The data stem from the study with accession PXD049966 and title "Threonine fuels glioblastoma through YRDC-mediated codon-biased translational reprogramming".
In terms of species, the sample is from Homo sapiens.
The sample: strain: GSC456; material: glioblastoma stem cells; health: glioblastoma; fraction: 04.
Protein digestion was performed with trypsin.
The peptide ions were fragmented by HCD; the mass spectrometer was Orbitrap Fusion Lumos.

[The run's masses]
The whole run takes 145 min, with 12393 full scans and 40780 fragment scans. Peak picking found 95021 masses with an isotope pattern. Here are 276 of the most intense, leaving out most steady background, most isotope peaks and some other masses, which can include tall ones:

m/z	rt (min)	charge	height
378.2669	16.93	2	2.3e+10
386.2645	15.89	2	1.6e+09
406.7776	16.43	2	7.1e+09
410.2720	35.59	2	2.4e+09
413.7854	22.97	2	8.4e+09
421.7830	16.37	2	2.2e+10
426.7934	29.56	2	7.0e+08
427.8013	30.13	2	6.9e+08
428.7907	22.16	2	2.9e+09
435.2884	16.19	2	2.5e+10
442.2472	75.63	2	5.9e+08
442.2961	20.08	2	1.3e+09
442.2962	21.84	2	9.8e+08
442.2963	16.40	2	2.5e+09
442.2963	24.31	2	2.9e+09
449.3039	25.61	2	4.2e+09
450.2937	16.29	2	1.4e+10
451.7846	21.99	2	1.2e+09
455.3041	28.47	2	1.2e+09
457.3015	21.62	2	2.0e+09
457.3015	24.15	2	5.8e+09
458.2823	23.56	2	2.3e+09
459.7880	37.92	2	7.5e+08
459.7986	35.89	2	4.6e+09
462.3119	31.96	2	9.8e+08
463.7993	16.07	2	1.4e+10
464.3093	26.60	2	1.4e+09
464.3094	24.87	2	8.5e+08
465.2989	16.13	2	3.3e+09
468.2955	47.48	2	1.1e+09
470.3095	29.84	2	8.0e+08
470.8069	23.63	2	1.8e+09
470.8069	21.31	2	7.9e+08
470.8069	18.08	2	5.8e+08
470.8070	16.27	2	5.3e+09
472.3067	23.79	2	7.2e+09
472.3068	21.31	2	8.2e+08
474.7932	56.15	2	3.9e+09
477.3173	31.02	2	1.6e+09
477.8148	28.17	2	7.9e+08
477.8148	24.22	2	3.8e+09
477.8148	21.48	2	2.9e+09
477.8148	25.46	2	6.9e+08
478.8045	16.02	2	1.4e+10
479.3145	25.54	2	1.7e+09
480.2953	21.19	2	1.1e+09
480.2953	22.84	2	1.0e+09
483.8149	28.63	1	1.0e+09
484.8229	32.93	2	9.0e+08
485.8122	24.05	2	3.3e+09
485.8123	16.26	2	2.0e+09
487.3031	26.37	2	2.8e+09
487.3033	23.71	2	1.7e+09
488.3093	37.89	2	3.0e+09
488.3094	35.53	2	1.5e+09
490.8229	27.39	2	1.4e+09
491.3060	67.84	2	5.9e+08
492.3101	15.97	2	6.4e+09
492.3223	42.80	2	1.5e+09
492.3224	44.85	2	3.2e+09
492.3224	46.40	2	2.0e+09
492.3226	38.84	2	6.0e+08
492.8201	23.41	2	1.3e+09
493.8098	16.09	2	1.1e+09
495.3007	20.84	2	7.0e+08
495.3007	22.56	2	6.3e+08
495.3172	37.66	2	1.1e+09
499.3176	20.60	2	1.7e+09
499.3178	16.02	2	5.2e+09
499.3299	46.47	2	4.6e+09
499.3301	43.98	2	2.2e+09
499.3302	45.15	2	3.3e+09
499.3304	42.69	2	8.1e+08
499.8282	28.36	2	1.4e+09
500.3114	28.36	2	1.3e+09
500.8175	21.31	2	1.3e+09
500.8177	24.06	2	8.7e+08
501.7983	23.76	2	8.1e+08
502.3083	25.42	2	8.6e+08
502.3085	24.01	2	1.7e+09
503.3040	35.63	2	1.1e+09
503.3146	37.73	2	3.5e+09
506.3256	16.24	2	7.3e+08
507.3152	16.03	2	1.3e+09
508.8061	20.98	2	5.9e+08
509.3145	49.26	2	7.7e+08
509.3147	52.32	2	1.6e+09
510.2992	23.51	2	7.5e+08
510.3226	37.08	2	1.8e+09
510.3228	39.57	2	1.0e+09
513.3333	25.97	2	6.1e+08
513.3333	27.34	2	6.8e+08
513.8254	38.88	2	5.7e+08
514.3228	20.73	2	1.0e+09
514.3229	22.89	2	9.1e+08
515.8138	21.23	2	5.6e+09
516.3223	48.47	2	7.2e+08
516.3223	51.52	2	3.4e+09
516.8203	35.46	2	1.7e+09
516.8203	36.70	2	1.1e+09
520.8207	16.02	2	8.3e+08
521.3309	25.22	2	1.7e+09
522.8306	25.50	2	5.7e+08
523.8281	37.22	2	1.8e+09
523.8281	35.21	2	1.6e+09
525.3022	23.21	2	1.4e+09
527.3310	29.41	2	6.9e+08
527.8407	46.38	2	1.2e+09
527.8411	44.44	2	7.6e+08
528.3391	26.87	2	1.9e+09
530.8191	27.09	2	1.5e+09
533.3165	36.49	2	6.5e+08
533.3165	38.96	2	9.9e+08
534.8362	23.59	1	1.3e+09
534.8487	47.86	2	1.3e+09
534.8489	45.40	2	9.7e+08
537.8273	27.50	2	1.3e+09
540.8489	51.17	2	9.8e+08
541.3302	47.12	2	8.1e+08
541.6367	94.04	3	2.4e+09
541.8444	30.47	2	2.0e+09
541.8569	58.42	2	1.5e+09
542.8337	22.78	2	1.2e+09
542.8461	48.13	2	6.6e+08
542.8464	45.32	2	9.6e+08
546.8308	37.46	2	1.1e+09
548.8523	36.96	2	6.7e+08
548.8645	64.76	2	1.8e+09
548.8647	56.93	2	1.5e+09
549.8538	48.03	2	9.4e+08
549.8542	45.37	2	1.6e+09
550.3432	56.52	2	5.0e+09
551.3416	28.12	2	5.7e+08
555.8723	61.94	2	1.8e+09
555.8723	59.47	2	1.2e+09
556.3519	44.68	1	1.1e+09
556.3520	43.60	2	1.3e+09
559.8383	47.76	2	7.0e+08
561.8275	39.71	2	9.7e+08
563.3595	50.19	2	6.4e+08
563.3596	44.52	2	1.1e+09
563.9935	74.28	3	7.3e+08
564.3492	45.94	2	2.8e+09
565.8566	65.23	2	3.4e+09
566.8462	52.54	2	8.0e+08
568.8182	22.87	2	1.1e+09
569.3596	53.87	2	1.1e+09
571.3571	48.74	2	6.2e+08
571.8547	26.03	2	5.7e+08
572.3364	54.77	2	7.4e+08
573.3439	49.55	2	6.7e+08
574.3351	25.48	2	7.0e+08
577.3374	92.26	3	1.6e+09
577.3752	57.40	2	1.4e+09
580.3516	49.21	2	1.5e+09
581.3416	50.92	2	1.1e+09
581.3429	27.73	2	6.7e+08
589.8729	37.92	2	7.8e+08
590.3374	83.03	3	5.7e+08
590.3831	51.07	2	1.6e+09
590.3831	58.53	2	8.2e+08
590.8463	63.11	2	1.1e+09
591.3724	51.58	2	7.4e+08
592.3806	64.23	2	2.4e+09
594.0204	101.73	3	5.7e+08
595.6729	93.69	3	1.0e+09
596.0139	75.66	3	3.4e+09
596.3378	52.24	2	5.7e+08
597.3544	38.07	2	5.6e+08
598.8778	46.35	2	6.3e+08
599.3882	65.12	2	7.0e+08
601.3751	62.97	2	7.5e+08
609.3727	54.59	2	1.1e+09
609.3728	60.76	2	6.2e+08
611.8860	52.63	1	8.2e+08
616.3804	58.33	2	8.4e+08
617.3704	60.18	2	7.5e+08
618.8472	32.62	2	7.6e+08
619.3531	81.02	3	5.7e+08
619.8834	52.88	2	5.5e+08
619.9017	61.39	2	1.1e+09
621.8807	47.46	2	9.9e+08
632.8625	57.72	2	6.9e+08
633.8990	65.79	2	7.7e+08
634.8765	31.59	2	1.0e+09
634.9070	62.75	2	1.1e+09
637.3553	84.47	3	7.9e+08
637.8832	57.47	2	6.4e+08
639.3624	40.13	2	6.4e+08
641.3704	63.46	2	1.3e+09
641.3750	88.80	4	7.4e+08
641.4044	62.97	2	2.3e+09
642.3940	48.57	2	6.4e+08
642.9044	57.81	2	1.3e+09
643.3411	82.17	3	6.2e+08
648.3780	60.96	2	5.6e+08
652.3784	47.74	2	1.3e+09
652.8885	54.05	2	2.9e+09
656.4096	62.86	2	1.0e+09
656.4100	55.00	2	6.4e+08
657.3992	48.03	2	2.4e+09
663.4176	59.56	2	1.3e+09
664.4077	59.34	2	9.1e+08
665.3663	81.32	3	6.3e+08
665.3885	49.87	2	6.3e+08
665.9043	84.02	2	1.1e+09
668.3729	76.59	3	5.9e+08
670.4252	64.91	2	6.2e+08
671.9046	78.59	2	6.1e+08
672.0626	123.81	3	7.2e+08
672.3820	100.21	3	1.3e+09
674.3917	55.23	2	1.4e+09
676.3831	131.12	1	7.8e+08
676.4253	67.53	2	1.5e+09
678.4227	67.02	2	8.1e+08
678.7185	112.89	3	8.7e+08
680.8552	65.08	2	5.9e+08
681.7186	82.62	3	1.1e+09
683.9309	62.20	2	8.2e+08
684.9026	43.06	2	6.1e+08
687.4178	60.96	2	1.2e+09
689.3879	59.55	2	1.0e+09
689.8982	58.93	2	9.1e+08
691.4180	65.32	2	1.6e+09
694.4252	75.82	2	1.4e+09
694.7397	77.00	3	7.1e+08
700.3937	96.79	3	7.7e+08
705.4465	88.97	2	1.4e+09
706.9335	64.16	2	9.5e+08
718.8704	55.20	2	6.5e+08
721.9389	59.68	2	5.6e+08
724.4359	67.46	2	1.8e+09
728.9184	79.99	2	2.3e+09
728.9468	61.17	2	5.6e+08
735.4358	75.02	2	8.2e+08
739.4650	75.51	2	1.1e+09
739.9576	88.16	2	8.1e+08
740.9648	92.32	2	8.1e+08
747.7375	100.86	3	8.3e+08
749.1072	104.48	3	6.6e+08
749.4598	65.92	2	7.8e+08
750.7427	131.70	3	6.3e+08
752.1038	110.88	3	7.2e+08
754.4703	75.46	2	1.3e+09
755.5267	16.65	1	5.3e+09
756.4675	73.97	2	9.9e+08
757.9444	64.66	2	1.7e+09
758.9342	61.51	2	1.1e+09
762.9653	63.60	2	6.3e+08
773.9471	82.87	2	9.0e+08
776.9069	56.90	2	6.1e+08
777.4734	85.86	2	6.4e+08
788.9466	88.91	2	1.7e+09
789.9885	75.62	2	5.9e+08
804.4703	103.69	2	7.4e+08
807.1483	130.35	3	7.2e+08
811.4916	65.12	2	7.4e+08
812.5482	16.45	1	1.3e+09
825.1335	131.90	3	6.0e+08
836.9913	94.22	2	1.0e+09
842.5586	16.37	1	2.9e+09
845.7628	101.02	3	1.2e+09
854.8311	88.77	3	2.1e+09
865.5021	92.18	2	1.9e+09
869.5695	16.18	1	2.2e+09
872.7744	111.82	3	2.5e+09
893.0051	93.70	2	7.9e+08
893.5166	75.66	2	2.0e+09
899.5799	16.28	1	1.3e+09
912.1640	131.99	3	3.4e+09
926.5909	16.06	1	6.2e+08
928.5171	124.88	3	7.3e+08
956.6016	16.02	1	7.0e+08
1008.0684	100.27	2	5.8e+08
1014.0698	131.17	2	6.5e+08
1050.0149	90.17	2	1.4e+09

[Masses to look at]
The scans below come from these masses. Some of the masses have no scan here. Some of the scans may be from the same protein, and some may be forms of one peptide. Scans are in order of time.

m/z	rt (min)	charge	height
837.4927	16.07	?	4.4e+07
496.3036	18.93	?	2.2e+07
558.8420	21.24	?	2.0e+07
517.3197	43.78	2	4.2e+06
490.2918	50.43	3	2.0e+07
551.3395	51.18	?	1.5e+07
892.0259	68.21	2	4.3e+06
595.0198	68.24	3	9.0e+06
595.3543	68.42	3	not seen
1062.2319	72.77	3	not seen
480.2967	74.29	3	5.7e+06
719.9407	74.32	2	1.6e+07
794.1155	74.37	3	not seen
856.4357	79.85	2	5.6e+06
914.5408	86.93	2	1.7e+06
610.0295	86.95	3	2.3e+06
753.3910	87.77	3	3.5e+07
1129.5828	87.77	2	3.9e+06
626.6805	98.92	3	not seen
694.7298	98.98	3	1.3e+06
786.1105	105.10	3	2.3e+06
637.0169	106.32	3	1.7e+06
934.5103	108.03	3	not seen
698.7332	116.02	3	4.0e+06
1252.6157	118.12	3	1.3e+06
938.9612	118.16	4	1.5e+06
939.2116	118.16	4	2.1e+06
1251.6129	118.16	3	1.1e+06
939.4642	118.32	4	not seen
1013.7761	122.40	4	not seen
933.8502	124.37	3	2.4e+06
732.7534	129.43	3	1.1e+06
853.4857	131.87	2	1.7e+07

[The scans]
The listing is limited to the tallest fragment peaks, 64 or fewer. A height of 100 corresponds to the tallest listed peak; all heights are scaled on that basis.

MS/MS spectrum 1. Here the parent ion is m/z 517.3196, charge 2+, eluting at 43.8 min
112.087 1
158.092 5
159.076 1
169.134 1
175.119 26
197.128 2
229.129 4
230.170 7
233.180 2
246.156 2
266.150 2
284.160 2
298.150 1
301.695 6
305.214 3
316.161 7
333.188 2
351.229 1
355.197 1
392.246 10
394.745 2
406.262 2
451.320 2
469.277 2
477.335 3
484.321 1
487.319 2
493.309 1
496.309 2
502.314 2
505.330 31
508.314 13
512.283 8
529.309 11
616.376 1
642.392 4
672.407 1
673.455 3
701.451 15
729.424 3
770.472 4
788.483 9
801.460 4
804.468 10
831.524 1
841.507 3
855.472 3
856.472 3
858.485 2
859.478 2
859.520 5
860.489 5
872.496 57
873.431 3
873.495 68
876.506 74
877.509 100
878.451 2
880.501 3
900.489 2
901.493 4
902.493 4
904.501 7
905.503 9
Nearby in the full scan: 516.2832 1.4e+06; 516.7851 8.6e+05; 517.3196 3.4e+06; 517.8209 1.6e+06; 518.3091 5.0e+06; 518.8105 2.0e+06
Possible sequences:
1) [+304.2071]-SIPVSAR: 0.99
Peak assignments:
112.087 R-17 immonium
158.092 y1-17
175.119 y1
229.129 y2-17
246.156 y2
266.150 internal PVS-18
284.160 internal PVS
305.214 whole tag
316.161 y3-17
333.188 y3
355.197 internal PVSA
392.246 b1
477.335 a2
487.319 b2-18
505.330 b2
508.314 precursor-18(2+)
512.283 y5-17
529.309 y5
642.392 y6
673.455 a4
701.451 b4
770.472 b5-18
788.483 b5
831.524 a6
841.507 b6-18
859.520 b6

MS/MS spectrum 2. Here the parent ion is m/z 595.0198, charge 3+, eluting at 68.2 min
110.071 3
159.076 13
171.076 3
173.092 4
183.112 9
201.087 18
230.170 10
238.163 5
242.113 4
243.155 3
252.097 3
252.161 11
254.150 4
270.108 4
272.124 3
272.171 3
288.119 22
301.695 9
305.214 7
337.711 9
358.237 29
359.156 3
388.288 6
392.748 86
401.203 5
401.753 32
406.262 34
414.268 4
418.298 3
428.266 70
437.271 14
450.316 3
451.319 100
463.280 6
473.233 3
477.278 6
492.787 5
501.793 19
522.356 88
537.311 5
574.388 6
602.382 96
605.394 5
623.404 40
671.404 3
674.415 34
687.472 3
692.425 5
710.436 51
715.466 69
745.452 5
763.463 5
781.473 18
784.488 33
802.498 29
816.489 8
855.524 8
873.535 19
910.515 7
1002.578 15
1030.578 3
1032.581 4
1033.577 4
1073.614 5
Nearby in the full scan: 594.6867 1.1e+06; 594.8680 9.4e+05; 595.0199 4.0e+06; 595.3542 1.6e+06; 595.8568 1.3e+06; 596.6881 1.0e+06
Possible sequences:
1) [+304.2071]-TPVLSAEASTAK[+304.2071]: 0.99
Peak assignments:
159.076 internal SA
173.092 internal TA
201.087 internal AE
270.108 internal SAE-18
272.124 internal AEA
288.119 internal SAE
305.214 whole tag
359.156 internal SAEA
401.203 internal LSAE
406.262 b1
451.319 y1
522.356 y2
574.388 a3
602.382 b3
605.394 y3-18
623.404 y3
687.472 a4
692.425 y4-18
710.436 y4
715.466 b4
763.463 y5-18
781.473 y5
784.488 b5-18
802.498 b5
855.524 b6-18
873.535 b6
910.515 y6
1002.578 b7
1073.614 b8

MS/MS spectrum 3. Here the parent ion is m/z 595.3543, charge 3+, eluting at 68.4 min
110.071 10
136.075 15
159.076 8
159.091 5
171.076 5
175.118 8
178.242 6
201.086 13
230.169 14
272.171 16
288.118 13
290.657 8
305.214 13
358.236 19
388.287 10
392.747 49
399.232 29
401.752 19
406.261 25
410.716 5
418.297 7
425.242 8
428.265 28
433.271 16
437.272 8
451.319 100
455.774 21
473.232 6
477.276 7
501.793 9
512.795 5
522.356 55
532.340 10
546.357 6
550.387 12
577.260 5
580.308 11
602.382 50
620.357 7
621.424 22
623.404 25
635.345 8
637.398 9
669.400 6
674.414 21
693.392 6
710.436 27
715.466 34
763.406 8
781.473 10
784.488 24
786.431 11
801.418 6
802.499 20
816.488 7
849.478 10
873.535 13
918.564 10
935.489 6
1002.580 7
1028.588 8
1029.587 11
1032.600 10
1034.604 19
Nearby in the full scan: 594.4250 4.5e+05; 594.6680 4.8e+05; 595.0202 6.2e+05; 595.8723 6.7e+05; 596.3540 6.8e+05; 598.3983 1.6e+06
Possible sequences:
1) [+304.2071]-TPVLSAEASTAK[+304.2071] selected as M+1: 0.99
Peak assignments:
288.118 internal SAE
305.214 whole tag
406.261 b1
451.319 y1
522.356 y2
602.382 b3
623.404 y3
710.436 y4
715.466 b4
781.473 y5
784.488 b5-18
802.499 b5
873.535 b6
1002.580 b7

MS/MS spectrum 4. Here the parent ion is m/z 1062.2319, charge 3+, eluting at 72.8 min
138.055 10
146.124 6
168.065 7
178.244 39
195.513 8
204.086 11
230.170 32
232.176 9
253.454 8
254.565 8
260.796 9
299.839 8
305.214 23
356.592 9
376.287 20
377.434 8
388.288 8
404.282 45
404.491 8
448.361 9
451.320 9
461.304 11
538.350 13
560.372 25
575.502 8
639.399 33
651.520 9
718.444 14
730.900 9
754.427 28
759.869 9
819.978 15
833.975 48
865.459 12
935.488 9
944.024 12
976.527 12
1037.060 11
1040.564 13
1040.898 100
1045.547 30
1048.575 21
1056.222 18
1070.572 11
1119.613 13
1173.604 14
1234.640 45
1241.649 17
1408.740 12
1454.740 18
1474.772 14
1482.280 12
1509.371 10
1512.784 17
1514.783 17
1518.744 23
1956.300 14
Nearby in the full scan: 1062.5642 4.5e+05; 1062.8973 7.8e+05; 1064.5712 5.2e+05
Possible sequences:
1) [+304.2071]-VGVGTC[+57.0215]GIADK[+304.2071]PM[+15.9949]TQYQDTSK[+304.2071]: 0.99
Peak assignments:
305.214 whole tag
376.287 a1
404.282 b1
451.320 y1
461.304 b2
538.350 y2
560.372 b3
639.399 y3
718.444 b5
754.427 y4
759.869 y10(2+)
833.975 b11(2+)
865.459 y5-17
935.488 b7
1040.898 precursor-64(3+)
1045.547 y6
1048.575 b8
1056.222 precursor-18(3+)
1070.572 b15(2+)
1119.613 b9
1173.604 y7
1234.640 b10
1454.740 y10-64
1518.744 y10

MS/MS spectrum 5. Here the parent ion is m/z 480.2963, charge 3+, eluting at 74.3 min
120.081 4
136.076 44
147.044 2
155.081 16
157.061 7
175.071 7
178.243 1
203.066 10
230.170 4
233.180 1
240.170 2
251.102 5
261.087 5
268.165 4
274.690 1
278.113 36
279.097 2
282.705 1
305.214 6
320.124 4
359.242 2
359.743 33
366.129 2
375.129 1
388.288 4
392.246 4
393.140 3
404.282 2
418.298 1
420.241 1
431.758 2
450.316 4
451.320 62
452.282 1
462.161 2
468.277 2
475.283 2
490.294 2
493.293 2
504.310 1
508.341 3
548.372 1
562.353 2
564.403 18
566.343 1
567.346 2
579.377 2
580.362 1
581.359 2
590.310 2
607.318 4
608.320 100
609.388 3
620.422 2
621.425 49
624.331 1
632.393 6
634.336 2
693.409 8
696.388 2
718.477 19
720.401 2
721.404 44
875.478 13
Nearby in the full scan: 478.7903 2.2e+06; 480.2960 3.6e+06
Possible sequences:
1) [+304.2071]-STDLPGLK[+304.2071]: 0.99
Peak assignments:
155.081 internal PG
268.165 internal LPG
282.705 y2(2+)
305.214 whole tag
359.743 y4(2+)
392.246 b1
451.320 y1
475.283 b2-18
493.293 b2
564.403 y2
590.310 b3-18
608.320 b3
621.425 y3
693.409 a4
718.477 y4
721.404 b4
875.478 b6

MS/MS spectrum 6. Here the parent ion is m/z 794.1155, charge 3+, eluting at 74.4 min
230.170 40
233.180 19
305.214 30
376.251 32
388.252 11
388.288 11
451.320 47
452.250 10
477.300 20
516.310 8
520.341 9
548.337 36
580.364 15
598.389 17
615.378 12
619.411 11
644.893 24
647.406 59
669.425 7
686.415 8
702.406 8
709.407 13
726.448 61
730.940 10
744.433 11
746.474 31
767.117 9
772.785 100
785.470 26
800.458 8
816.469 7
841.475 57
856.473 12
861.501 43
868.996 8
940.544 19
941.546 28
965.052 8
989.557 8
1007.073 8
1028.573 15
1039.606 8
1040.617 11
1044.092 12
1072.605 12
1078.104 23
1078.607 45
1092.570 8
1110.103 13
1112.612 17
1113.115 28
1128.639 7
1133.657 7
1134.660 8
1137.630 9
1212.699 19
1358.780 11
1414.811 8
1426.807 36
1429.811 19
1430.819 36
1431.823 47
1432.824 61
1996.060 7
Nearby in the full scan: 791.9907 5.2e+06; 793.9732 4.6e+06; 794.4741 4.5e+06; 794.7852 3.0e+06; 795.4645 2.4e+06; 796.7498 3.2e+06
Possible sequences:
1) [+304.2071]-M[+15.9949]QVANIDK[+304.2071]FEEK[+304.2071]: 0.90
Peak assignments:
305.214 whole tag
451.320 y1
452.250 b1
516.310 b2-64
580.364 y2
615.378 b3-64
644.893 y5(2+)
686.415 b4-64
702.406 y6(2+)
709.407 y3
772.785 precursor-64(3+)
800.458 b5-64
856.473 y4
965.052 y11(2+)
1028.573 b7-64
1092.570 b7
Apparently also in the isolation window: [+304.2071]-ATAVVDGAFK[+304.2071] (2+, m/z 793.97): b2 477.300, b3 548.337, y2 598.389, b4 647.406, y3 669.425, y4 726.448, b5 746.474, y5 841.475, b6 861.501, y6 940.544, b8 989.557, y7 1039.606

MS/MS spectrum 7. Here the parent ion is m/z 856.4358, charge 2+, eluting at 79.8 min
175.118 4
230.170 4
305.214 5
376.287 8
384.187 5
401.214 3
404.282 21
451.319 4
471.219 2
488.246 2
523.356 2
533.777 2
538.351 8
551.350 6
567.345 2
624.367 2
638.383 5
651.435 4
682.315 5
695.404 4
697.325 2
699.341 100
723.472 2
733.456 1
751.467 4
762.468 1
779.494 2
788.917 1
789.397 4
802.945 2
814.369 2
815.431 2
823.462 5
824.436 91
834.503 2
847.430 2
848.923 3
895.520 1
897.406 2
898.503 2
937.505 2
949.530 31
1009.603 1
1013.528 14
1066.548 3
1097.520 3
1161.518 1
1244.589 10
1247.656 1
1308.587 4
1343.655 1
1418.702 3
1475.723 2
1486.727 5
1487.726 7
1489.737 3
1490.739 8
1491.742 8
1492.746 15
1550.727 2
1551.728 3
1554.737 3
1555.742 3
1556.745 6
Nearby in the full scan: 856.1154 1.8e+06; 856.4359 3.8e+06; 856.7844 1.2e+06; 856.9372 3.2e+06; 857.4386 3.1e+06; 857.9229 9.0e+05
Possible sequences:
1) [+304.2071]-VFSLM[+15.9949]DPNSPER: 0.99
Peak assignments:
175.118 y1
305.214 whole tag
376.287 a1
384.187 y3-17
401.214 y3
404.282 b1
471.219 y4-17
488.246 y4
523.356 a2
551.350 b2
638.383 b3
682.315 y6-17
699.341 y6
723.472 a4
733.456 b4-18
751.467 b4
814.369 y7
824.436 precursor-64(2+)
834.503 b5-64
847.430 precursor-18(2+)
897.406 y8-64
898.503 b5
949.530 b6-64
1013.528 b6
1097.520 y10-64
1161.518 y10
1244.589 y11-64
1247.656 b9-64
1308.587 y11
Apparently also in the isolation window: [+304.2071]-VYGAQNEM[+15.9949]C[+57.0215]LATQQLSK[+304.2071] (3+, m/z 855.78): y1 451.319, y2 538.351, b2 567.345, b3 624.367, y3 651.435, b4 695.404, y4 779.494, b5 823.462, b6 937.505, b7 1066.548

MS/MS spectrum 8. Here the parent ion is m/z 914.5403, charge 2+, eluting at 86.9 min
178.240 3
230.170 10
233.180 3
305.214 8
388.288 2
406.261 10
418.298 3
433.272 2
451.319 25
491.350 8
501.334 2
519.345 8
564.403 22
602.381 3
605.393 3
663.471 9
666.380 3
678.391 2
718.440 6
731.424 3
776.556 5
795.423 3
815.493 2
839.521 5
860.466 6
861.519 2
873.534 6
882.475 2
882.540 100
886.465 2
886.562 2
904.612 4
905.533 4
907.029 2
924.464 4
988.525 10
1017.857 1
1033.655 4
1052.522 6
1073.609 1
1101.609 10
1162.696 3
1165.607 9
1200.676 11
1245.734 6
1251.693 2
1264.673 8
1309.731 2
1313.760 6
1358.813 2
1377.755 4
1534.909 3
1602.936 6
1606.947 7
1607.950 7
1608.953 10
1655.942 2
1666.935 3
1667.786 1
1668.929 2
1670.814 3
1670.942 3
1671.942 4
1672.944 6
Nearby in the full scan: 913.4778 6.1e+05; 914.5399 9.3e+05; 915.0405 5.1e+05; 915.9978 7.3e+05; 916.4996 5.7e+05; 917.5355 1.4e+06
Possible sequences:
1) [+304.2071]-TIM[+15.9949]EEQLVLK[+304.2071]: 0.99
Peak assignments:
305.214 whole tag
406.261 b1
451.319 y1
491.350 a2
501.334 b2-18
519.345 b2
564.403 y2
602.381 b3-64
663.471 y3
666.380 b3
731.424 b4-64
776.556 y4
795.423 b4
860.466 b5-64
882.540 precursor-64(2+)
904.612 y5
905.533 precursor-18(2+)
924.464 b5
988.525 b6-64
1033.655 y6
1052.522 b6
1101.609 b7-64
1162.696 y7
1165.607 b7
1200.676 b8-64
1245.734 y8-64
1264.673 b8
1309.731 y8
1313.760 b9-64
1358.813 y9-64
1377.755 b9

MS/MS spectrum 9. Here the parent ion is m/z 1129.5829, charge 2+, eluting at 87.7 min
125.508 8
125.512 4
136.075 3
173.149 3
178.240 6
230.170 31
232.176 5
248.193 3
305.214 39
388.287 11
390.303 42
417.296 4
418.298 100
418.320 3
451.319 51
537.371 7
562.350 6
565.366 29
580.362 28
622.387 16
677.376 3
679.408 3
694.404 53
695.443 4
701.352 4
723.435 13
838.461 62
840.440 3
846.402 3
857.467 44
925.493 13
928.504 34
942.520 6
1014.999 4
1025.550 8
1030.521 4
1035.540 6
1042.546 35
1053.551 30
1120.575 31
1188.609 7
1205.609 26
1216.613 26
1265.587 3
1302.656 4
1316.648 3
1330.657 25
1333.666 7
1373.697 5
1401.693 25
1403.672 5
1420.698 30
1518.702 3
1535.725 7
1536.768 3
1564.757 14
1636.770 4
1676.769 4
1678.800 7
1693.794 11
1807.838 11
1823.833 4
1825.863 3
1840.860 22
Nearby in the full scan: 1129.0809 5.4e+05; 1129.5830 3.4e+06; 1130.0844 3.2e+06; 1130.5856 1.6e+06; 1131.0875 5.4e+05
Possible sequences:
1) [+304.2071]-IFGTDSQYNAYNEK[+304.2071]: 0.99
Peak assignments:
136.075 Y immonium
305.214 whole tag
390.303 a1
418.298 b1
451.319 y1
537.371 a2
562.350 y2-18
565.366 b2
580.362 y2
622.387 b3
677.376 y3-17
694.404 y3
695.443 a4
723.435 b4
838.461 b5
840.440 y4-17
857.467 y4
925.493 b6
928.504 y5
1025.550 a7
1035.540 b7-18
1042.546 y6
1053.551 b7
1120.575 precursor-18(2+)
1205.609 y7
1216.613 b8
1302.656 a9
1316.648 y8-17
1330.657 b9
1333.666 y8
1373.697 a10
1401.693 b10
1403.672 y9-17
1420.698 y9
1518.702 y10-17
1535.725 y10
1536.768 a11
1564.757 b11
1636.770 y11
1676.769 y12-17
1678.800 b12
1693.794 y12
1807.838 b13
1823.833 y13-17
1840.860 y13

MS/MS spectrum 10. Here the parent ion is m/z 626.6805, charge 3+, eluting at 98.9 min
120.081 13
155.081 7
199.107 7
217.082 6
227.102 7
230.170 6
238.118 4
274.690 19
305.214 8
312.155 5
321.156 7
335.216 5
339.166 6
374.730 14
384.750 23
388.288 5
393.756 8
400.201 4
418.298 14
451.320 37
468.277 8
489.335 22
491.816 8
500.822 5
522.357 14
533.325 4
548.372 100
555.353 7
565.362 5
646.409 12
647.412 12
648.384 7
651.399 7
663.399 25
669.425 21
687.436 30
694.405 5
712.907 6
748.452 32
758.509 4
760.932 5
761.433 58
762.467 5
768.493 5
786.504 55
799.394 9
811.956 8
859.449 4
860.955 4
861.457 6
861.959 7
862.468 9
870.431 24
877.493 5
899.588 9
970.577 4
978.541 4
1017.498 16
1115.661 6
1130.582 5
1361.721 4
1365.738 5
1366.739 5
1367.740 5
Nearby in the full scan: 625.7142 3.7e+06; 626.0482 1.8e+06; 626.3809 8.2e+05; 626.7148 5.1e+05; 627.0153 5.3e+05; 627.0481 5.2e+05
Possible sequences:
1) [+304.2071]-YW[+15.9949]EAFLPEAK[+304.2071]: 0.75
Peak assignments:
120.081 F immonium
305.214 whole tag
374.730 y4(2+)
451.320 y1
468.277 b1
522.357 y2
651.399 y3
748.452 y4
799.394 b3
870.431 b4
1017.498 b5
1130.582 b6

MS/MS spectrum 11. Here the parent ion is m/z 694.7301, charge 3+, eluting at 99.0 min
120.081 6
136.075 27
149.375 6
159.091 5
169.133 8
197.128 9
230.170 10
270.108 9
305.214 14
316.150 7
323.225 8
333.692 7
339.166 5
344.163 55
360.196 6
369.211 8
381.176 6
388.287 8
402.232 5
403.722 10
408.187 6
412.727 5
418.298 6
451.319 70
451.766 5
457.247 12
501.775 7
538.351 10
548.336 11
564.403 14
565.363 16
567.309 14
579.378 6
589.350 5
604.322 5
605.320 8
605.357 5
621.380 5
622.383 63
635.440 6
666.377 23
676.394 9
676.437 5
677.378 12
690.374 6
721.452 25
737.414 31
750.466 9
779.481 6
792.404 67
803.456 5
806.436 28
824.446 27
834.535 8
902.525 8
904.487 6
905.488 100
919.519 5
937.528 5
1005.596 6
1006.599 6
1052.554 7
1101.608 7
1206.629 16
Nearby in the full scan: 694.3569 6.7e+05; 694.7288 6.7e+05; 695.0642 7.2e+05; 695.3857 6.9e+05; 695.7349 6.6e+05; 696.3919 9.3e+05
Possible sequences:
1) [+304.2071]-GSVEDIPVM[+15.9949]LVGNK[+304.2071]: 0.99
Peak assignments:
169.133 internal PV-28
197.128 internal PV
305.214 whole tag
316.150 internal SVE
344.163 internal PVM[+15.9949]
360.196 internal VM[+15.9949]L
451.319 y1
457.247 internal IPVM[+15.9949]
548.336 b3
565.363 y2
589.350 y8(2+)
605.357 y3-17
622.383 y3
677.378 b4
721.452 y4
792.404 b5
834.535 y5
905.488 b6
1101.608 b8

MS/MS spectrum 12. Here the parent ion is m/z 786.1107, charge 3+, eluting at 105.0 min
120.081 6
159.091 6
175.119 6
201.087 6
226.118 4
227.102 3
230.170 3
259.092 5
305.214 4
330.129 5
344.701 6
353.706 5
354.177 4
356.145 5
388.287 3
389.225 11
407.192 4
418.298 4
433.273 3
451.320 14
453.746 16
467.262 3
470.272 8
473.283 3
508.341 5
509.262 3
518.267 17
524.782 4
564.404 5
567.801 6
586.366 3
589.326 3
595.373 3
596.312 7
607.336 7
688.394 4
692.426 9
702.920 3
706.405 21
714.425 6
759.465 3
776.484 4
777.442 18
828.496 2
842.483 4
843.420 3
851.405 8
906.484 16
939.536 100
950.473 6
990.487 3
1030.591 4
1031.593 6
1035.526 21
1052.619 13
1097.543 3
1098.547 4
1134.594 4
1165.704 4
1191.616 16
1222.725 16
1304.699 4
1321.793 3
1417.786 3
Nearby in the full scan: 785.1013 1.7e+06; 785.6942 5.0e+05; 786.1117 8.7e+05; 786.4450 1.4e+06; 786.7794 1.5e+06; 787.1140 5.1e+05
Possible sequences:
1) [+304.2071]-QSSVAEEVGLLPQQIQAVR: 0.99
Peak assignments:
175.119 y1
201.087 internal AE
226.118 internal PQ
259.092 internal EE
305.214 whole tag
330.129 internal AEE
354.177 internal PQQ
433.273 b1
467.262 internal LPQQ
470.272 y8(2+)
473.283 y4
586.366 y5
589.326 b3-18
607.336 b3
688.394 b4-18
706.405 b4
714.425 y6
777.442 b5
842.483 y7
906.484 b6
939.536 y8
1035.526 b7
1052.619 y9
1134.594 b8
1165.704 y10
1191.616 b9
1222.725 y11
1304.699 b10
1321.793 y12
1417.786 b11

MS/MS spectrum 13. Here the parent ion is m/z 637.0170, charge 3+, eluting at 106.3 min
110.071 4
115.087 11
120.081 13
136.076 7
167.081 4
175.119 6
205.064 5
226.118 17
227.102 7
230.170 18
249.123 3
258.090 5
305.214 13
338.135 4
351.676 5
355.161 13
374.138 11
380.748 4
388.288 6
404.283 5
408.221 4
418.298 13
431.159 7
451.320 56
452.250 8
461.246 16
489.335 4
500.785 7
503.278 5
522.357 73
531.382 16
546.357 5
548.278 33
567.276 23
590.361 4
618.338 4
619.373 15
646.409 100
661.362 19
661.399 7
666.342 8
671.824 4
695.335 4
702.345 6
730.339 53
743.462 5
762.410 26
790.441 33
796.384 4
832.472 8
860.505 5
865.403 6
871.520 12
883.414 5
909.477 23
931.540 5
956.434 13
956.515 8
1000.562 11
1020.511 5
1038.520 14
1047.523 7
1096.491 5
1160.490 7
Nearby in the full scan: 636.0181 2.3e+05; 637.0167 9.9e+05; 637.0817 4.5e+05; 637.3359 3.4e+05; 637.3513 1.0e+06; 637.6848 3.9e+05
Possible sequences:
1) [+304.2071]-LLDPQEFTLSGTQR: 0.99
Peak assignments:
120.081 F immonium
175.119 y1
305.214 whole tag
355.161 internal PQE
418.298 b1
461.246 y4
531.382 b2
548.278 y5
646.409 b3
661.362 y6
743.462 b4
762.410 y7
871.520 b5
909.477 y8
1000.562 b6
1020.511 y9-18
1038.520 y9

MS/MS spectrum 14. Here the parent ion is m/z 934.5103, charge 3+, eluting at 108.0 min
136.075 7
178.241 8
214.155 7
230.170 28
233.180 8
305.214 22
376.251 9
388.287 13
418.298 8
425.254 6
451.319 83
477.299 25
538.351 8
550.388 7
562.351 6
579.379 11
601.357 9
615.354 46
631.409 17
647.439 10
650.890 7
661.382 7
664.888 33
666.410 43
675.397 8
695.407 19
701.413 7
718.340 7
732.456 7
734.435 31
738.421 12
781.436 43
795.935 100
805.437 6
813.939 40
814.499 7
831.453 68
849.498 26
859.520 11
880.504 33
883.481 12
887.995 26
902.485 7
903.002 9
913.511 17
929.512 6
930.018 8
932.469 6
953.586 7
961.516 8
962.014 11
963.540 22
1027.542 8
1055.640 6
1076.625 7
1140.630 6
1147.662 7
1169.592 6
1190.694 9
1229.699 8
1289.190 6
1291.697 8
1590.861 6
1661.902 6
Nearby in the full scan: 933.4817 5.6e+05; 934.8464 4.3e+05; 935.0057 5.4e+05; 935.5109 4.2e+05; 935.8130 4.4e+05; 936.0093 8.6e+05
Possible sequences:
1) [+304.2071]-K[+304.2071]TDFEVFDALM[+15.9949]VDSQK[+304.2071]: 0.99
Peak assignments:
305.214 whole tag
451.319 y1
477.299 b3(2+)
562.351 y2-17
579.379 y2
615.354 b5(2+)
664.888 b6(2+)
666.410 y3
738.421 b7(2+)
781.436 y4
795.935 b8(2+)
831.453 b9(2+)
880.504 y5
887.995 b10(2+)
953.586 b3
961.516 b11(2+)
962.014 b11(2+) M+1
963.540 y6-64
1027.542 y6
1076.625 y7-64
1140.630 y7
1147.662 y8-64
1229.699 b5
1590.861 b8
1661.902 b9
Apparently also in the isolation window: [+304.2071]-APLDIPVPDPVK[+304.2071] (2+, m/z 935.07): y2 550.388, y3 647.439, b4 701.413, b5 814.499, y5 859.520, y7 1055.640

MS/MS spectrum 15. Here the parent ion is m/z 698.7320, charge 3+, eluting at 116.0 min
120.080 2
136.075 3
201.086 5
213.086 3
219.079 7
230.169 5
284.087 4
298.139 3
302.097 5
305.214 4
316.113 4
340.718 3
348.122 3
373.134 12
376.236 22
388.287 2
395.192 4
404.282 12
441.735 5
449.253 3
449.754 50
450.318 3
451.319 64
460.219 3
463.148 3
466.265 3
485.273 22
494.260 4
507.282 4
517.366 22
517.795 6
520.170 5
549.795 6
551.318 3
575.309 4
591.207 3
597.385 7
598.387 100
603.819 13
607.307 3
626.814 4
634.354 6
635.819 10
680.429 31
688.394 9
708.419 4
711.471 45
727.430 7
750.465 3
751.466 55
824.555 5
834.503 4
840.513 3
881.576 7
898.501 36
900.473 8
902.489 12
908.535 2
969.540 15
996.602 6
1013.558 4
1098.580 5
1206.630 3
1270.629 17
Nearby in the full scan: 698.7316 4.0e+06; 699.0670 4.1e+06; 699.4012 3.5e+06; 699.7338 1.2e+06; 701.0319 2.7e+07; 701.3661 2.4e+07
Possible sequences:
1) [+304.2071]-VIYAM[+15.9949]AEDGLLFK[+304.2071]: 0.99
Peak assignments:
120.080 F immonium
136.075 Y immonium
201.086 internal AE
219.079 internal AM[+15.9949]
284.087 internal EDG-18
302.097 internal EDG
305.214 whole tag
316.113 internal AED
348.122 internal M[+15.9949]AE
373.134 internal AEDG
404.282 b1
451.319 y1
463.148 internal M[+15.9949]AED
517.366 b2
598.387 y2
680.429 b3
711.471 y3
751.466 b4
824.555 y4
834.503 b5-64
881.576 y5
898.501 b5
969.540 b6
996.602 y6
1098.580 b7
1206.630 b9-64
1270.629 b9
Apparently also in the isolation window: [+304.2071]-APNTPDILEIEFK[+304.2071] (3+, m/z 699.07): b4 688.394, y3 727.430, y4 840.513, b6 900.473, b7 1013.558

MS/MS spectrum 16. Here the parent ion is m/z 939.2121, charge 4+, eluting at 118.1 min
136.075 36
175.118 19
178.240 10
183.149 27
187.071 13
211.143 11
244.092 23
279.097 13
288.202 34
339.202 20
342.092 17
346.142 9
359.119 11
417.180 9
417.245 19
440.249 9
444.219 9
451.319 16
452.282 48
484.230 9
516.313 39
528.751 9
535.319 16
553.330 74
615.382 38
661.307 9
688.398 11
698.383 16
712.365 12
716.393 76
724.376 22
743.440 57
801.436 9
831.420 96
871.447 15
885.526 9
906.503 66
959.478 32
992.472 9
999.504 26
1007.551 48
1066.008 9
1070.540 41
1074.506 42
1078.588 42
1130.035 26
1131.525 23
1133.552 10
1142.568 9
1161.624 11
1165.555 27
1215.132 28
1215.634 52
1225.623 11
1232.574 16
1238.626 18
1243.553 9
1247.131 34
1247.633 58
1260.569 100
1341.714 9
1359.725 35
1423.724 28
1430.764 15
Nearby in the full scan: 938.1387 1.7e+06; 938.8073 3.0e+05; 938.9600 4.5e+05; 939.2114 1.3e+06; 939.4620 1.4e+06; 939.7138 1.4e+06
Possible sequences:
1) [+304.2071]-FTYDQDGEPIQTFHFQAPTM[+15.9949]ATYQVVELR selected as M+1: 0.98
Peak assignments:
136.075 Y immonium
175.118 y1
183.149 internal PI-28
187.071 internal GE
211.143 internal PI
244.092 internal DQ
279.097 internal YD
288.202 y2
339.202 internal PIQ
346.142 internal PTM[+15.9949]
359.119 internal DQD
417.180 internal APTM[+15.9949]
417.245 y3
440.249 internal PIQT
452.282 b1
484.230 internal HFQA
516.313 y4
535.319 b2-18
553.330 b2
615.382 y5
688.398 a3
698.383 b3-18
712.365 y12(2+)
716.393 b3
724.376 internal PIQTFH
743.440 y6
831.420 b4
906.503 y7
959.478 b5
992.472 b14(2+)
1007.551 y8
1066.008 b15(2+)
1074.506 b6
1078.588 y9
1130.035 b16(2+)
1131.525 b7
1133.552 y19-17(2+)
1161.624 y10-64
1165.555 b17(2+)
1215.132 y21-64(2+)
1215.634 y21-64(2+) M+1
1225.623 y10
1232.574 a8
1238.626 y21-17(2+)
1243.553 b8-17
1247.131 y21(2+)
1247.633 y21(2+) M+1
1260.569 b8
1359.725 y12-64
1423.724 y12
1430.764 y13-64

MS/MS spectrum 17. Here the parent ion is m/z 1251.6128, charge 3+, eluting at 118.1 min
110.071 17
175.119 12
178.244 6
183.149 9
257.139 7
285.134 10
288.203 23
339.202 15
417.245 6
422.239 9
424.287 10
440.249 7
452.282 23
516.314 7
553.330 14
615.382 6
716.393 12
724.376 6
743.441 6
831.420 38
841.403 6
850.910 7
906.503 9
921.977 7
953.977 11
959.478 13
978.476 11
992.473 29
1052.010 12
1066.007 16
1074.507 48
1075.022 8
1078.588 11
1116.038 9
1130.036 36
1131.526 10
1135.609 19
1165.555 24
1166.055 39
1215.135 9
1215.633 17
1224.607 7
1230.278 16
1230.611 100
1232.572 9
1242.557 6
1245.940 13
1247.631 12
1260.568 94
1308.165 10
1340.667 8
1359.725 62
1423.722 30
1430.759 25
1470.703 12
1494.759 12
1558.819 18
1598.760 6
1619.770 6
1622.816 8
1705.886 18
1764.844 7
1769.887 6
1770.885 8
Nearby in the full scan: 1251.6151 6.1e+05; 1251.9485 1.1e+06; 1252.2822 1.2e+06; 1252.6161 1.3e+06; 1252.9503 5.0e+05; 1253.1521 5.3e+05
Possible sequences:
1) [+304.2071]-FTYDQDGEPIQTFHFQAPTM[+15.9949]ATYQVVELR: 0.99
Peak assignments:
110.071 H immonium
175.119 y1
257.139 internal FH-28
285.134 internal FH
288.203 y2
339.202 internal PIQ
417.245 y3
424.287 a1
440.249 internal PIQT
452.282 b1
516.314 y4
553.330 b2
615.382 y5
716.393 b3
724.376 internal PIQTFH
743.441 y6
831.420 b4
906.503 y7
921.977 y16-64(2+)
953.977 y16(2+)
959.478 b5
992.473 b14(2+)
1066.007 b15(2+)
1074.507 b6
1078.588 y9
1130.036 b16(2+)
1131.526 b7
1165.555 b17(2+)
1166.055 b17(2+) M+1
1230.278 precursor-64(3+)
1232.572 a8
1242.557 b8-18
1245.940 precursor-17(3+)
1260.568 b8
1359.725 y12-64
1423.722 y12
1430.759 y13-64
1470.703 b10
1494.759 y13
1558.819 y14-64
1598.760 b11
1622.816 y14
1705.886 y15-64
1769.887 y15
1770.885 y15 M+1

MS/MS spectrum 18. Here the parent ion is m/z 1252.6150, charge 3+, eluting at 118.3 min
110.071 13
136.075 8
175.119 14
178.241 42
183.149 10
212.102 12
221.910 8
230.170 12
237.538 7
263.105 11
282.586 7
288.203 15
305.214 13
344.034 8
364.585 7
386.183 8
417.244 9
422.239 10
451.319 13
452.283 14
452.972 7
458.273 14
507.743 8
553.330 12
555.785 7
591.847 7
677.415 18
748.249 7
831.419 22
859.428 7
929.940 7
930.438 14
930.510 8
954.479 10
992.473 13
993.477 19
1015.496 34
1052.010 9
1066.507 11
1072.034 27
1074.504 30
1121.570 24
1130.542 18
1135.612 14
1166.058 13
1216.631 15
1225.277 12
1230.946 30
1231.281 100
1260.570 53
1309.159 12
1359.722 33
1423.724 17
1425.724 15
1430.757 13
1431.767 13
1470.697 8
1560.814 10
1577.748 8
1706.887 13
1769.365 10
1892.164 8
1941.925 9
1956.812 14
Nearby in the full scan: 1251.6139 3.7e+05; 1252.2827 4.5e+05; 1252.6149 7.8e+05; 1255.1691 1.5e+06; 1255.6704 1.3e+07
Possible sequences:
1) [+304.2071]-FTYDQDGEPIQTFHFQAPTM[+15.9949]ATYQVVELR selected as M+3: 0.85
Peak assignments:
110.071 H immonium
136.075 Y immonium
175.119 y1
288.203 y2
305.214 whole tag
386.183 internal TFH
417.244 y3
452.283 b1
553.330 b2
831.419 b4
992.473 b14(2+)
1074.504 b6
1260.570 b8
1359.722 y12-64
1423.724 y12
1430.757 y13-64
1431.767 y13-64 M+1
1470.697 b10

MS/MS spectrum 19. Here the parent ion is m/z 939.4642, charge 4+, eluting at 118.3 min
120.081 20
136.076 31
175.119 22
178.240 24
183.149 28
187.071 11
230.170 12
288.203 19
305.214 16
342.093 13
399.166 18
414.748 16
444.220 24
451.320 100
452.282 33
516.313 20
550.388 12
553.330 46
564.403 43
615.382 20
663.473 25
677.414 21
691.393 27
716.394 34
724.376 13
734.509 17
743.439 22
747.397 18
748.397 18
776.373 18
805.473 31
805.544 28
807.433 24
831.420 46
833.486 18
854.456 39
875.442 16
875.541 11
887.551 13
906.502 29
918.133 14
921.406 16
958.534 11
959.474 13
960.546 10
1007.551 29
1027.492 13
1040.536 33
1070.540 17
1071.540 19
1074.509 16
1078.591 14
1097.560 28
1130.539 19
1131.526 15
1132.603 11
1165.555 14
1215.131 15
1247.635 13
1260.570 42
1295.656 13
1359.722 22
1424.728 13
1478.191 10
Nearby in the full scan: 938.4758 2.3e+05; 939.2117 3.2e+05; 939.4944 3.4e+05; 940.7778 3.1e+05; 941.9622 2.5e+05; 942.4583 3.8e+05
Possible sequences:
1) [+304.2071]-FTYDQDGEPIQTFHFQAPTM[+15.9949]ATYQVVELR selected as M+2: 0.95
Peak assignments:
120.081 F immonium
136.076 Y immonium
175.119 y1
288.203 y2
305.214 whole tag
444.220 internal FQAP
452.282 b1
516.313 y4
553.330 b2
615.382 y5
716.394 b3
724.376 internal PIQTFH
743.439 y6
831.420 b4
906.502 y7
959.474 b5
1007.551 y8
1074.509 b6
1078.591 y9
1131.526 b7
1165.555 b17(2+)
1260.570 b8
1359.722 y12-64

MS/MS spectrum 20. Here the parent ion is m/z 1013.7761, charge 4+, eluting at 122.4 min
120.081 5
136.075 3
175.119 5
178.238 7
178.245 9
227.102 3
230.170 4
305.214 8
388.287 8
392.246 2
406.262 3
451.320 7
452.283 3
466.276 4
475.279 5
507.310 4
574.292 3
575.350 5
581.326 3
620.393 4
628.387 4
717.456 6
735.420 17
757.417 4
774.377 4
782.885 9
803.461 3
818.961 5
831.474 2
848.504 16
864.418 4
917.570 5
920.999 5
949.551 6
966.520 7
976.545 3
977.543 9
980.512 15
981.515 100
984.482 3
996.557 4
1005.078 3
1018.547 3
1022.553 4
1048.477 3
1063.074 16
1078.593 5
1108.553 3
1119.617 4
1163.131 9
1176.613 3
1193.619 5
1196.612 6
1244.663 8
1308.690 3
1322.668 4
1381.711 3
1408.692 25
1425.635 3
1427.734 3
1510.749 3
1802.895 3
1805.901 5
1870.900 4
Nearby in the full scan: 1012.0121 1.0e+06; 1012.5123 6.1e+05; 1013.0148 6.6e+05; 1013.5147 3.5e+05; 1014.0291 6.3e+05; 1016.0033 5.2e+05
Possible sequences:
1) [+304.2071]-TTIDLTEDENQYSIGNLK[+304.2071]PDTEYEVSLISR: 0.99
Peak assignments:
136.075 Y immonium
175.119 y1
305.214 whole tag
406.262 b1
507.310 b2
575.350 y5
620.393 b3
717.456 internal GNLK[+304.2071]
735.420 b4
803.461 y7
848.504 b5
920.999 y13(2+)
949.551 b6
966.520 y8
977.543 y14(2+)
1063.074 y16(2+)
1078.593 b7
1119.617 y17(2+)
1163.131 y18(2+)
1193.619 b8
1196.612 y10
1244.663 y19(2+)
1308.690 y20(2+)
1322.668 b9
1408.692 y12

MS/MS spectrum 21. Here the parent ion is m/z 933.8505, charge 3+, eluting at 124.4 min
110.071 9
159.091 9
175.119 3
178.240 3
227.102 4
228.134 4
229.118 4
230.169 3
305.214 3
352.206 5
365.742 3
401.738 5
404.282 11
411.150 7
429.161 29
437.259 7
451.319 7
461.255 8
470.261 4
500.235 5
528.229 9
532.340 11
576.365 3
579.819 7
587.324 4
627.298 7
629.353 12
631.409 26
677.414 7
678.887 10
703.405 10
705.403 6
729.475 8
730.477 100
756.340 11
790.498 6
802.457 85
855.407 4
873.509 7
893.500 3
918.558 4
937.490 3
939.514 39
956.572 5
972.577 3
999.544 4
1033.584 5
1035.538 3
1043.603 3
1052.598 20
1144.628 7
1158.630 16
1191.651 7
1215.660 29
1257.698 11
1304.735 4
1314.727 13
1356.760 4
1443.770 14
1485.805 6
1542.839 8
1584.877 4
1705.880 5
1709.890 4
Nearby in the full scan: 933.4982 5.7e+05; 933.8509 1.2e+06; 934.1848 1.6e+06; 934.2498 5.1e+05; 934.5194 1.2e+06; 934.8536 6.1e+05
Possible sequences:
1) [+304.2071]-VQVVPESDVVEVYLHPGAVVFGR: 0.99
Peak assignments:
110.071 H immonium
175.119 y1
227.102 internal PE
228.134 internal QV
229.118 internal VE
305.214 whole tag
404.282 b1
429.161 internal PESD
470.261 y9(2+)
528.229 internal PESDV
532.340 b2
627.298 internal PESDVV
631.409 b3
705.403 y7
730.477 b4
802.457 y8
939.514 y9
956.572 b6
999.544 b15(2+)
1035.538 y19(2+)
1043.603 b7
1052.598 y10
1158.630 b8
1215.660 y11
1257.698 b9
1314.727 y12
1356.760 b10
1443.770 y13
1485.805 b11
1542.839 y14
1584.877 b12

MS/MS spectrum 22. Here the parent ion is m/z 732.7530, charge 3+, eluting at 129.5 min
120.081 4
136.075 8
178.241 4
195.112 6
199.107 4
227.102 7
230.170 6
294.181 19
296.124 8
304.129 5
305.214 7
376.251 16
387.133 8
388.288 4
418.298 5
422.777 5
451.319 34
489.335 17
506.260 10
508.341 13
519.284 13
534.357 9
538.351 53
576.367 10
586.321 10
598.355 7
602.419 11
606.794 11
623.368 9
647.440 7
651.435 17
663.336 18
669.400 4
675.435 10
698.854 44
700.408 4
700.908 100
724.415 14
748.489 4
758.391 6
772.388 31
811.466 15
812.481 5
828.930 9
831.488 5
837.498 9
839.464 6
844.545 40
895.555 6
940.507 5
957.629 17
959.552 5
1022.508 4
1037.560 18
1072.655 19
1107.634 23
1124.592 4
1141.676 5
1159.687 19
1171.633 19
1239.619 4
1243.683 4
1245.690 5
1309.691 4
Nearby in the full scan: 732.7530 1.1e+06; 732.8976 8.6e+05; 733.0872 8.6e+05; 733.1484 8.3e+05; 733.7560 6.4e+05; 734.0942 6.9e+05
Possible sequences:
1) [+304.2071]-ALLELIDSPEC[+57.0215]LSK[+304.2071]: 0.99
Peak assignments:
305.214 whole tag
376.251 b1
387.133 internal PEC[+57.0215]
451.319 y1
489.335 b2
519.284 y6(2+)
538.351 y2
602.419 b3
651.435 y3
811.466 y4
844.545 b5
940.507 y5
957.629 b6
1037.560 y6
1072.655 b7
1124.592 y7
1141.676 b8-18
1159.687 b8
1239.619 y8

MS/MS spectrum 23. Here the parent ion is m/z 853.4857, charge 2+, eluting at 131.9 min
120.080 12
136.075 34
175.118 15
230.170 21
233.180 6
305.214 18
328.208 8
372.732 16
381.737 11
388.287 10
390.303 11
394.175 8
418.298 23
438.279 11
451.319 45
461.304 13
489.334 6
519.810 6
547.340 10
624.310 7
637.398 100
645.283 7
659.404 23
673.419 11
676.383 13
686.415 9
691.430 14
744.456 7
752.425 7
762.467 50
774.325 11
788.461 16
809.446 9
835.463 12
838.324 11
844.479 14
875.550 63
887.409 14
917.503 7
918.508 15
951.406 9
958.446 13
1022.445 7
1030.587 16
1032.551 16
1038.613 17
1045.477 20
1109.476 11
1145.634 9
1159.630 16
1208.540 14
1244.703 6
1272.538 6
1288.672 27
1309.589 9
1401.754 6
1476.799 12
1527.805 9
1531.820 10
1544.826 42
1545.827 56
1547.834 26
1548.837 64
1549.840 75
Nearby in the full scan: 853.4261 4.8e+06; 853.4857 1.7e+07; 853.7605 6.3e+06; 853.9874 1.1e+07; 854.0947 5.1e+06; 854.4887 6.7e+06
Possible sequences:
1) [+304.2071]-LEELENLVSSLR: 0.99
Peak assignments:
175.118 y1
305.214 whole tag
390.303 a1
418.298 b1
547.340 b2
676.383 b3
788.461 y7
844.479 precursor-18(2+)
917.503 y8
918.508 b5
1030.587 y9
1032.551 b6
1145.634 b7
1159.630 y10
1244.703 b8
1288.672 y11

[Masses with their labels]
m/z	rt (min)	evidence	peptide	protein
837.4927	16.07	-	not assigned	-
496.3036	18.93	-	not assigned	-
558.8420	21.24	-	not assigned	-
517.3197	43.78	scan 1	[+304.2071]-SIPVSAR	TNC
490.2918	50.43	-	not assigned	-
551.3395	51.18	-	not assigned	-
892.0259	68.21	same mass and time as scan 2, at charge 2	[+304.2071]-TPVLSAEASTAK[+304.2071]	TNC
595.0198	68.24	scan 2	[+304.2071]-TPVLSAEASTAK[+304.2071]	TNC
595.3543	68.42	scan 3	[+304.2071]-TPVLSAEASTAK[+304.2071] selected as M+1	TNC
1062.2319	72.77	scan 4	[+304.2071]-VGVGTC[+57.0215]GIADK[+304.2071]PM[+15.9949]TQYQDTSK[+304.2071]	SMNDC1
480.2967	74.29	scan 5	[+304.2071]-STDLPGLK[+304.2071]	TNC
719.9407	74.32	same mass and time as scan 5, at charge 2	[+304.2071]-STDLPGLK[+304.2071]	TNC
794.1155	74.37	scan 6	[+304.2071]-M[+15.9949]QVANIDK[+304.2071]FEEK[+304.2071]	SPG7
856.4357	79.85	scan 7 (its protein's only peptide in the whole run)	[+304.2071]-VFSLM[+15.9949]DPNSPER	GET4 (rests on one peptide)
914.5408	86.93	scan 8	[+304.2071]-TIM[+15.9949]EEQLVLK[+304.2071]	ACAD9
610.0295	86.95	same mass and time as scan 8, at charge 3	[+304.2071]-TIM[+15.9949]EEQLVLK[+304.2071]	ACAD9
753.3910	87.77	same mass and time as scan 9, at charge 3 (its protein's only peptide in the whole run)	[+304.2071]-IFGTDSQYNAYNEK[+304.2071]	MSMO1 (rests on one peptide)
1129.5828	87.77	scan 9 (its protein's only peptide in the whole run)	[+304.2071]-IFGTDSQYNAYNEK[+304.2071]	MSMO1 (rests on one peptide)
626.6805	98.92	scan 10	[+304.2071]-YW[+15.9949]EAFLPEAK[+304.2071] (uncertain)	SNX2 (or a close relative), if the peptide is right
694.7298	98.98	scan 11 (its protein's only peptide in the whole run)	[+304.2071]-GSVEDIPVM[+15.9949]LVGNK[+304.2071]	DIRAS1 (rests on one peptide)
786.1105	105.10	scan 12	[+304.2071]-QSSVAEEVGLLPQQIQAVR	SUN2
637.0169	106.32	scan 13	[+304.2071]-LLDPQEFTLSGTQR	TNC
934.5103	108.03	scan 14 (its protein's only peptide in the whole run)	[+304.2071]-K[+304.2071]TDFEVFDALM[+15.9949]VDSQK[+304.2071]	PRKAB1 (rests on one peptide)
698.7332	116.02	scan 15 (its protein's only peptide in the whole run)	[+304.2071]-VIYAM[+15.9949]AEDGLLFK[+304.2071]	SLC7A1 (or a close relative) (rests on one peptide)
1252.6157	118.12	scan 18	[+304.2071]-FTYDQDGEPIQTFHFQAPTM[+15.9949]ATYQVVELR selected as M+3	SUN2
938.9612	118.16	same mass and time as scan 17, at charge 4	[+304.2071]-FTYDQDGEPIQTFHFQAPTM[+15.9949]ATYQVVELR	SUN2
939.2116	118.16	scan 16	[+304.2071]-FTYDQDGEPIQTFHFQAPTM[+15.9949]ATYQVVELR selected as M+1	SUN2
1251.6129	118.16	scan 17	[+304.2071]-FTYDQDGEPIQTFHFQAPTM[+15.9949]ATYQVVELR	SUN2
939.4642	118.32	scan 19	[+304.2071]-FTYDQDGEPIQTFHFQAPTM[+15.9949]ATYQVVELR selected as M+2	SUN2
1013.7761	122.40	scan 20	[+304.2071]-TTIDLTEDENQYSIGNLK[+304.2071]PDTEYEVSLISR	TNC
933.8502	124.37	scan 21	[+304.2071]-VQVVPESDVVEVYLHPGAVVFGR	SPG7
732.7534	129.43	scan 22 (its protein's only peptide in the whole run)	[+304.2071]-ALLELIDSPEC[+57.0215]LSK[+304.2071]	RANBP17 (rests on one peptide)
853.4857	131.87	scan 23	[+304.2071]-LEELENLVSSLR	TNC

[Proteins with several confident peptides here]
- Scans 1, 2, 3, 5, 13, 20 and 23: 6 peptides of Tenascin (TNC, P24821). These scans cover residues 126-137, 701-707, 847-876, 1219-1226, 1426-1437 and 1569-1582 of its 2201 residues.
- Scans 6 and 21: 2 peptides of Mitochondrial inner membrane m-AAA protease component paraplegin (SPG7, Q9UQ90). These scans cover residues 183-205 and 214-225 of its 795 residues.
- Scans 12, 16, 17, 18 and 19: 2 peptides of SUN domain-containing protein 2 (SUN2, Q9UH99). These scans cover residues 432-450 and 665-693 of its 717 residues.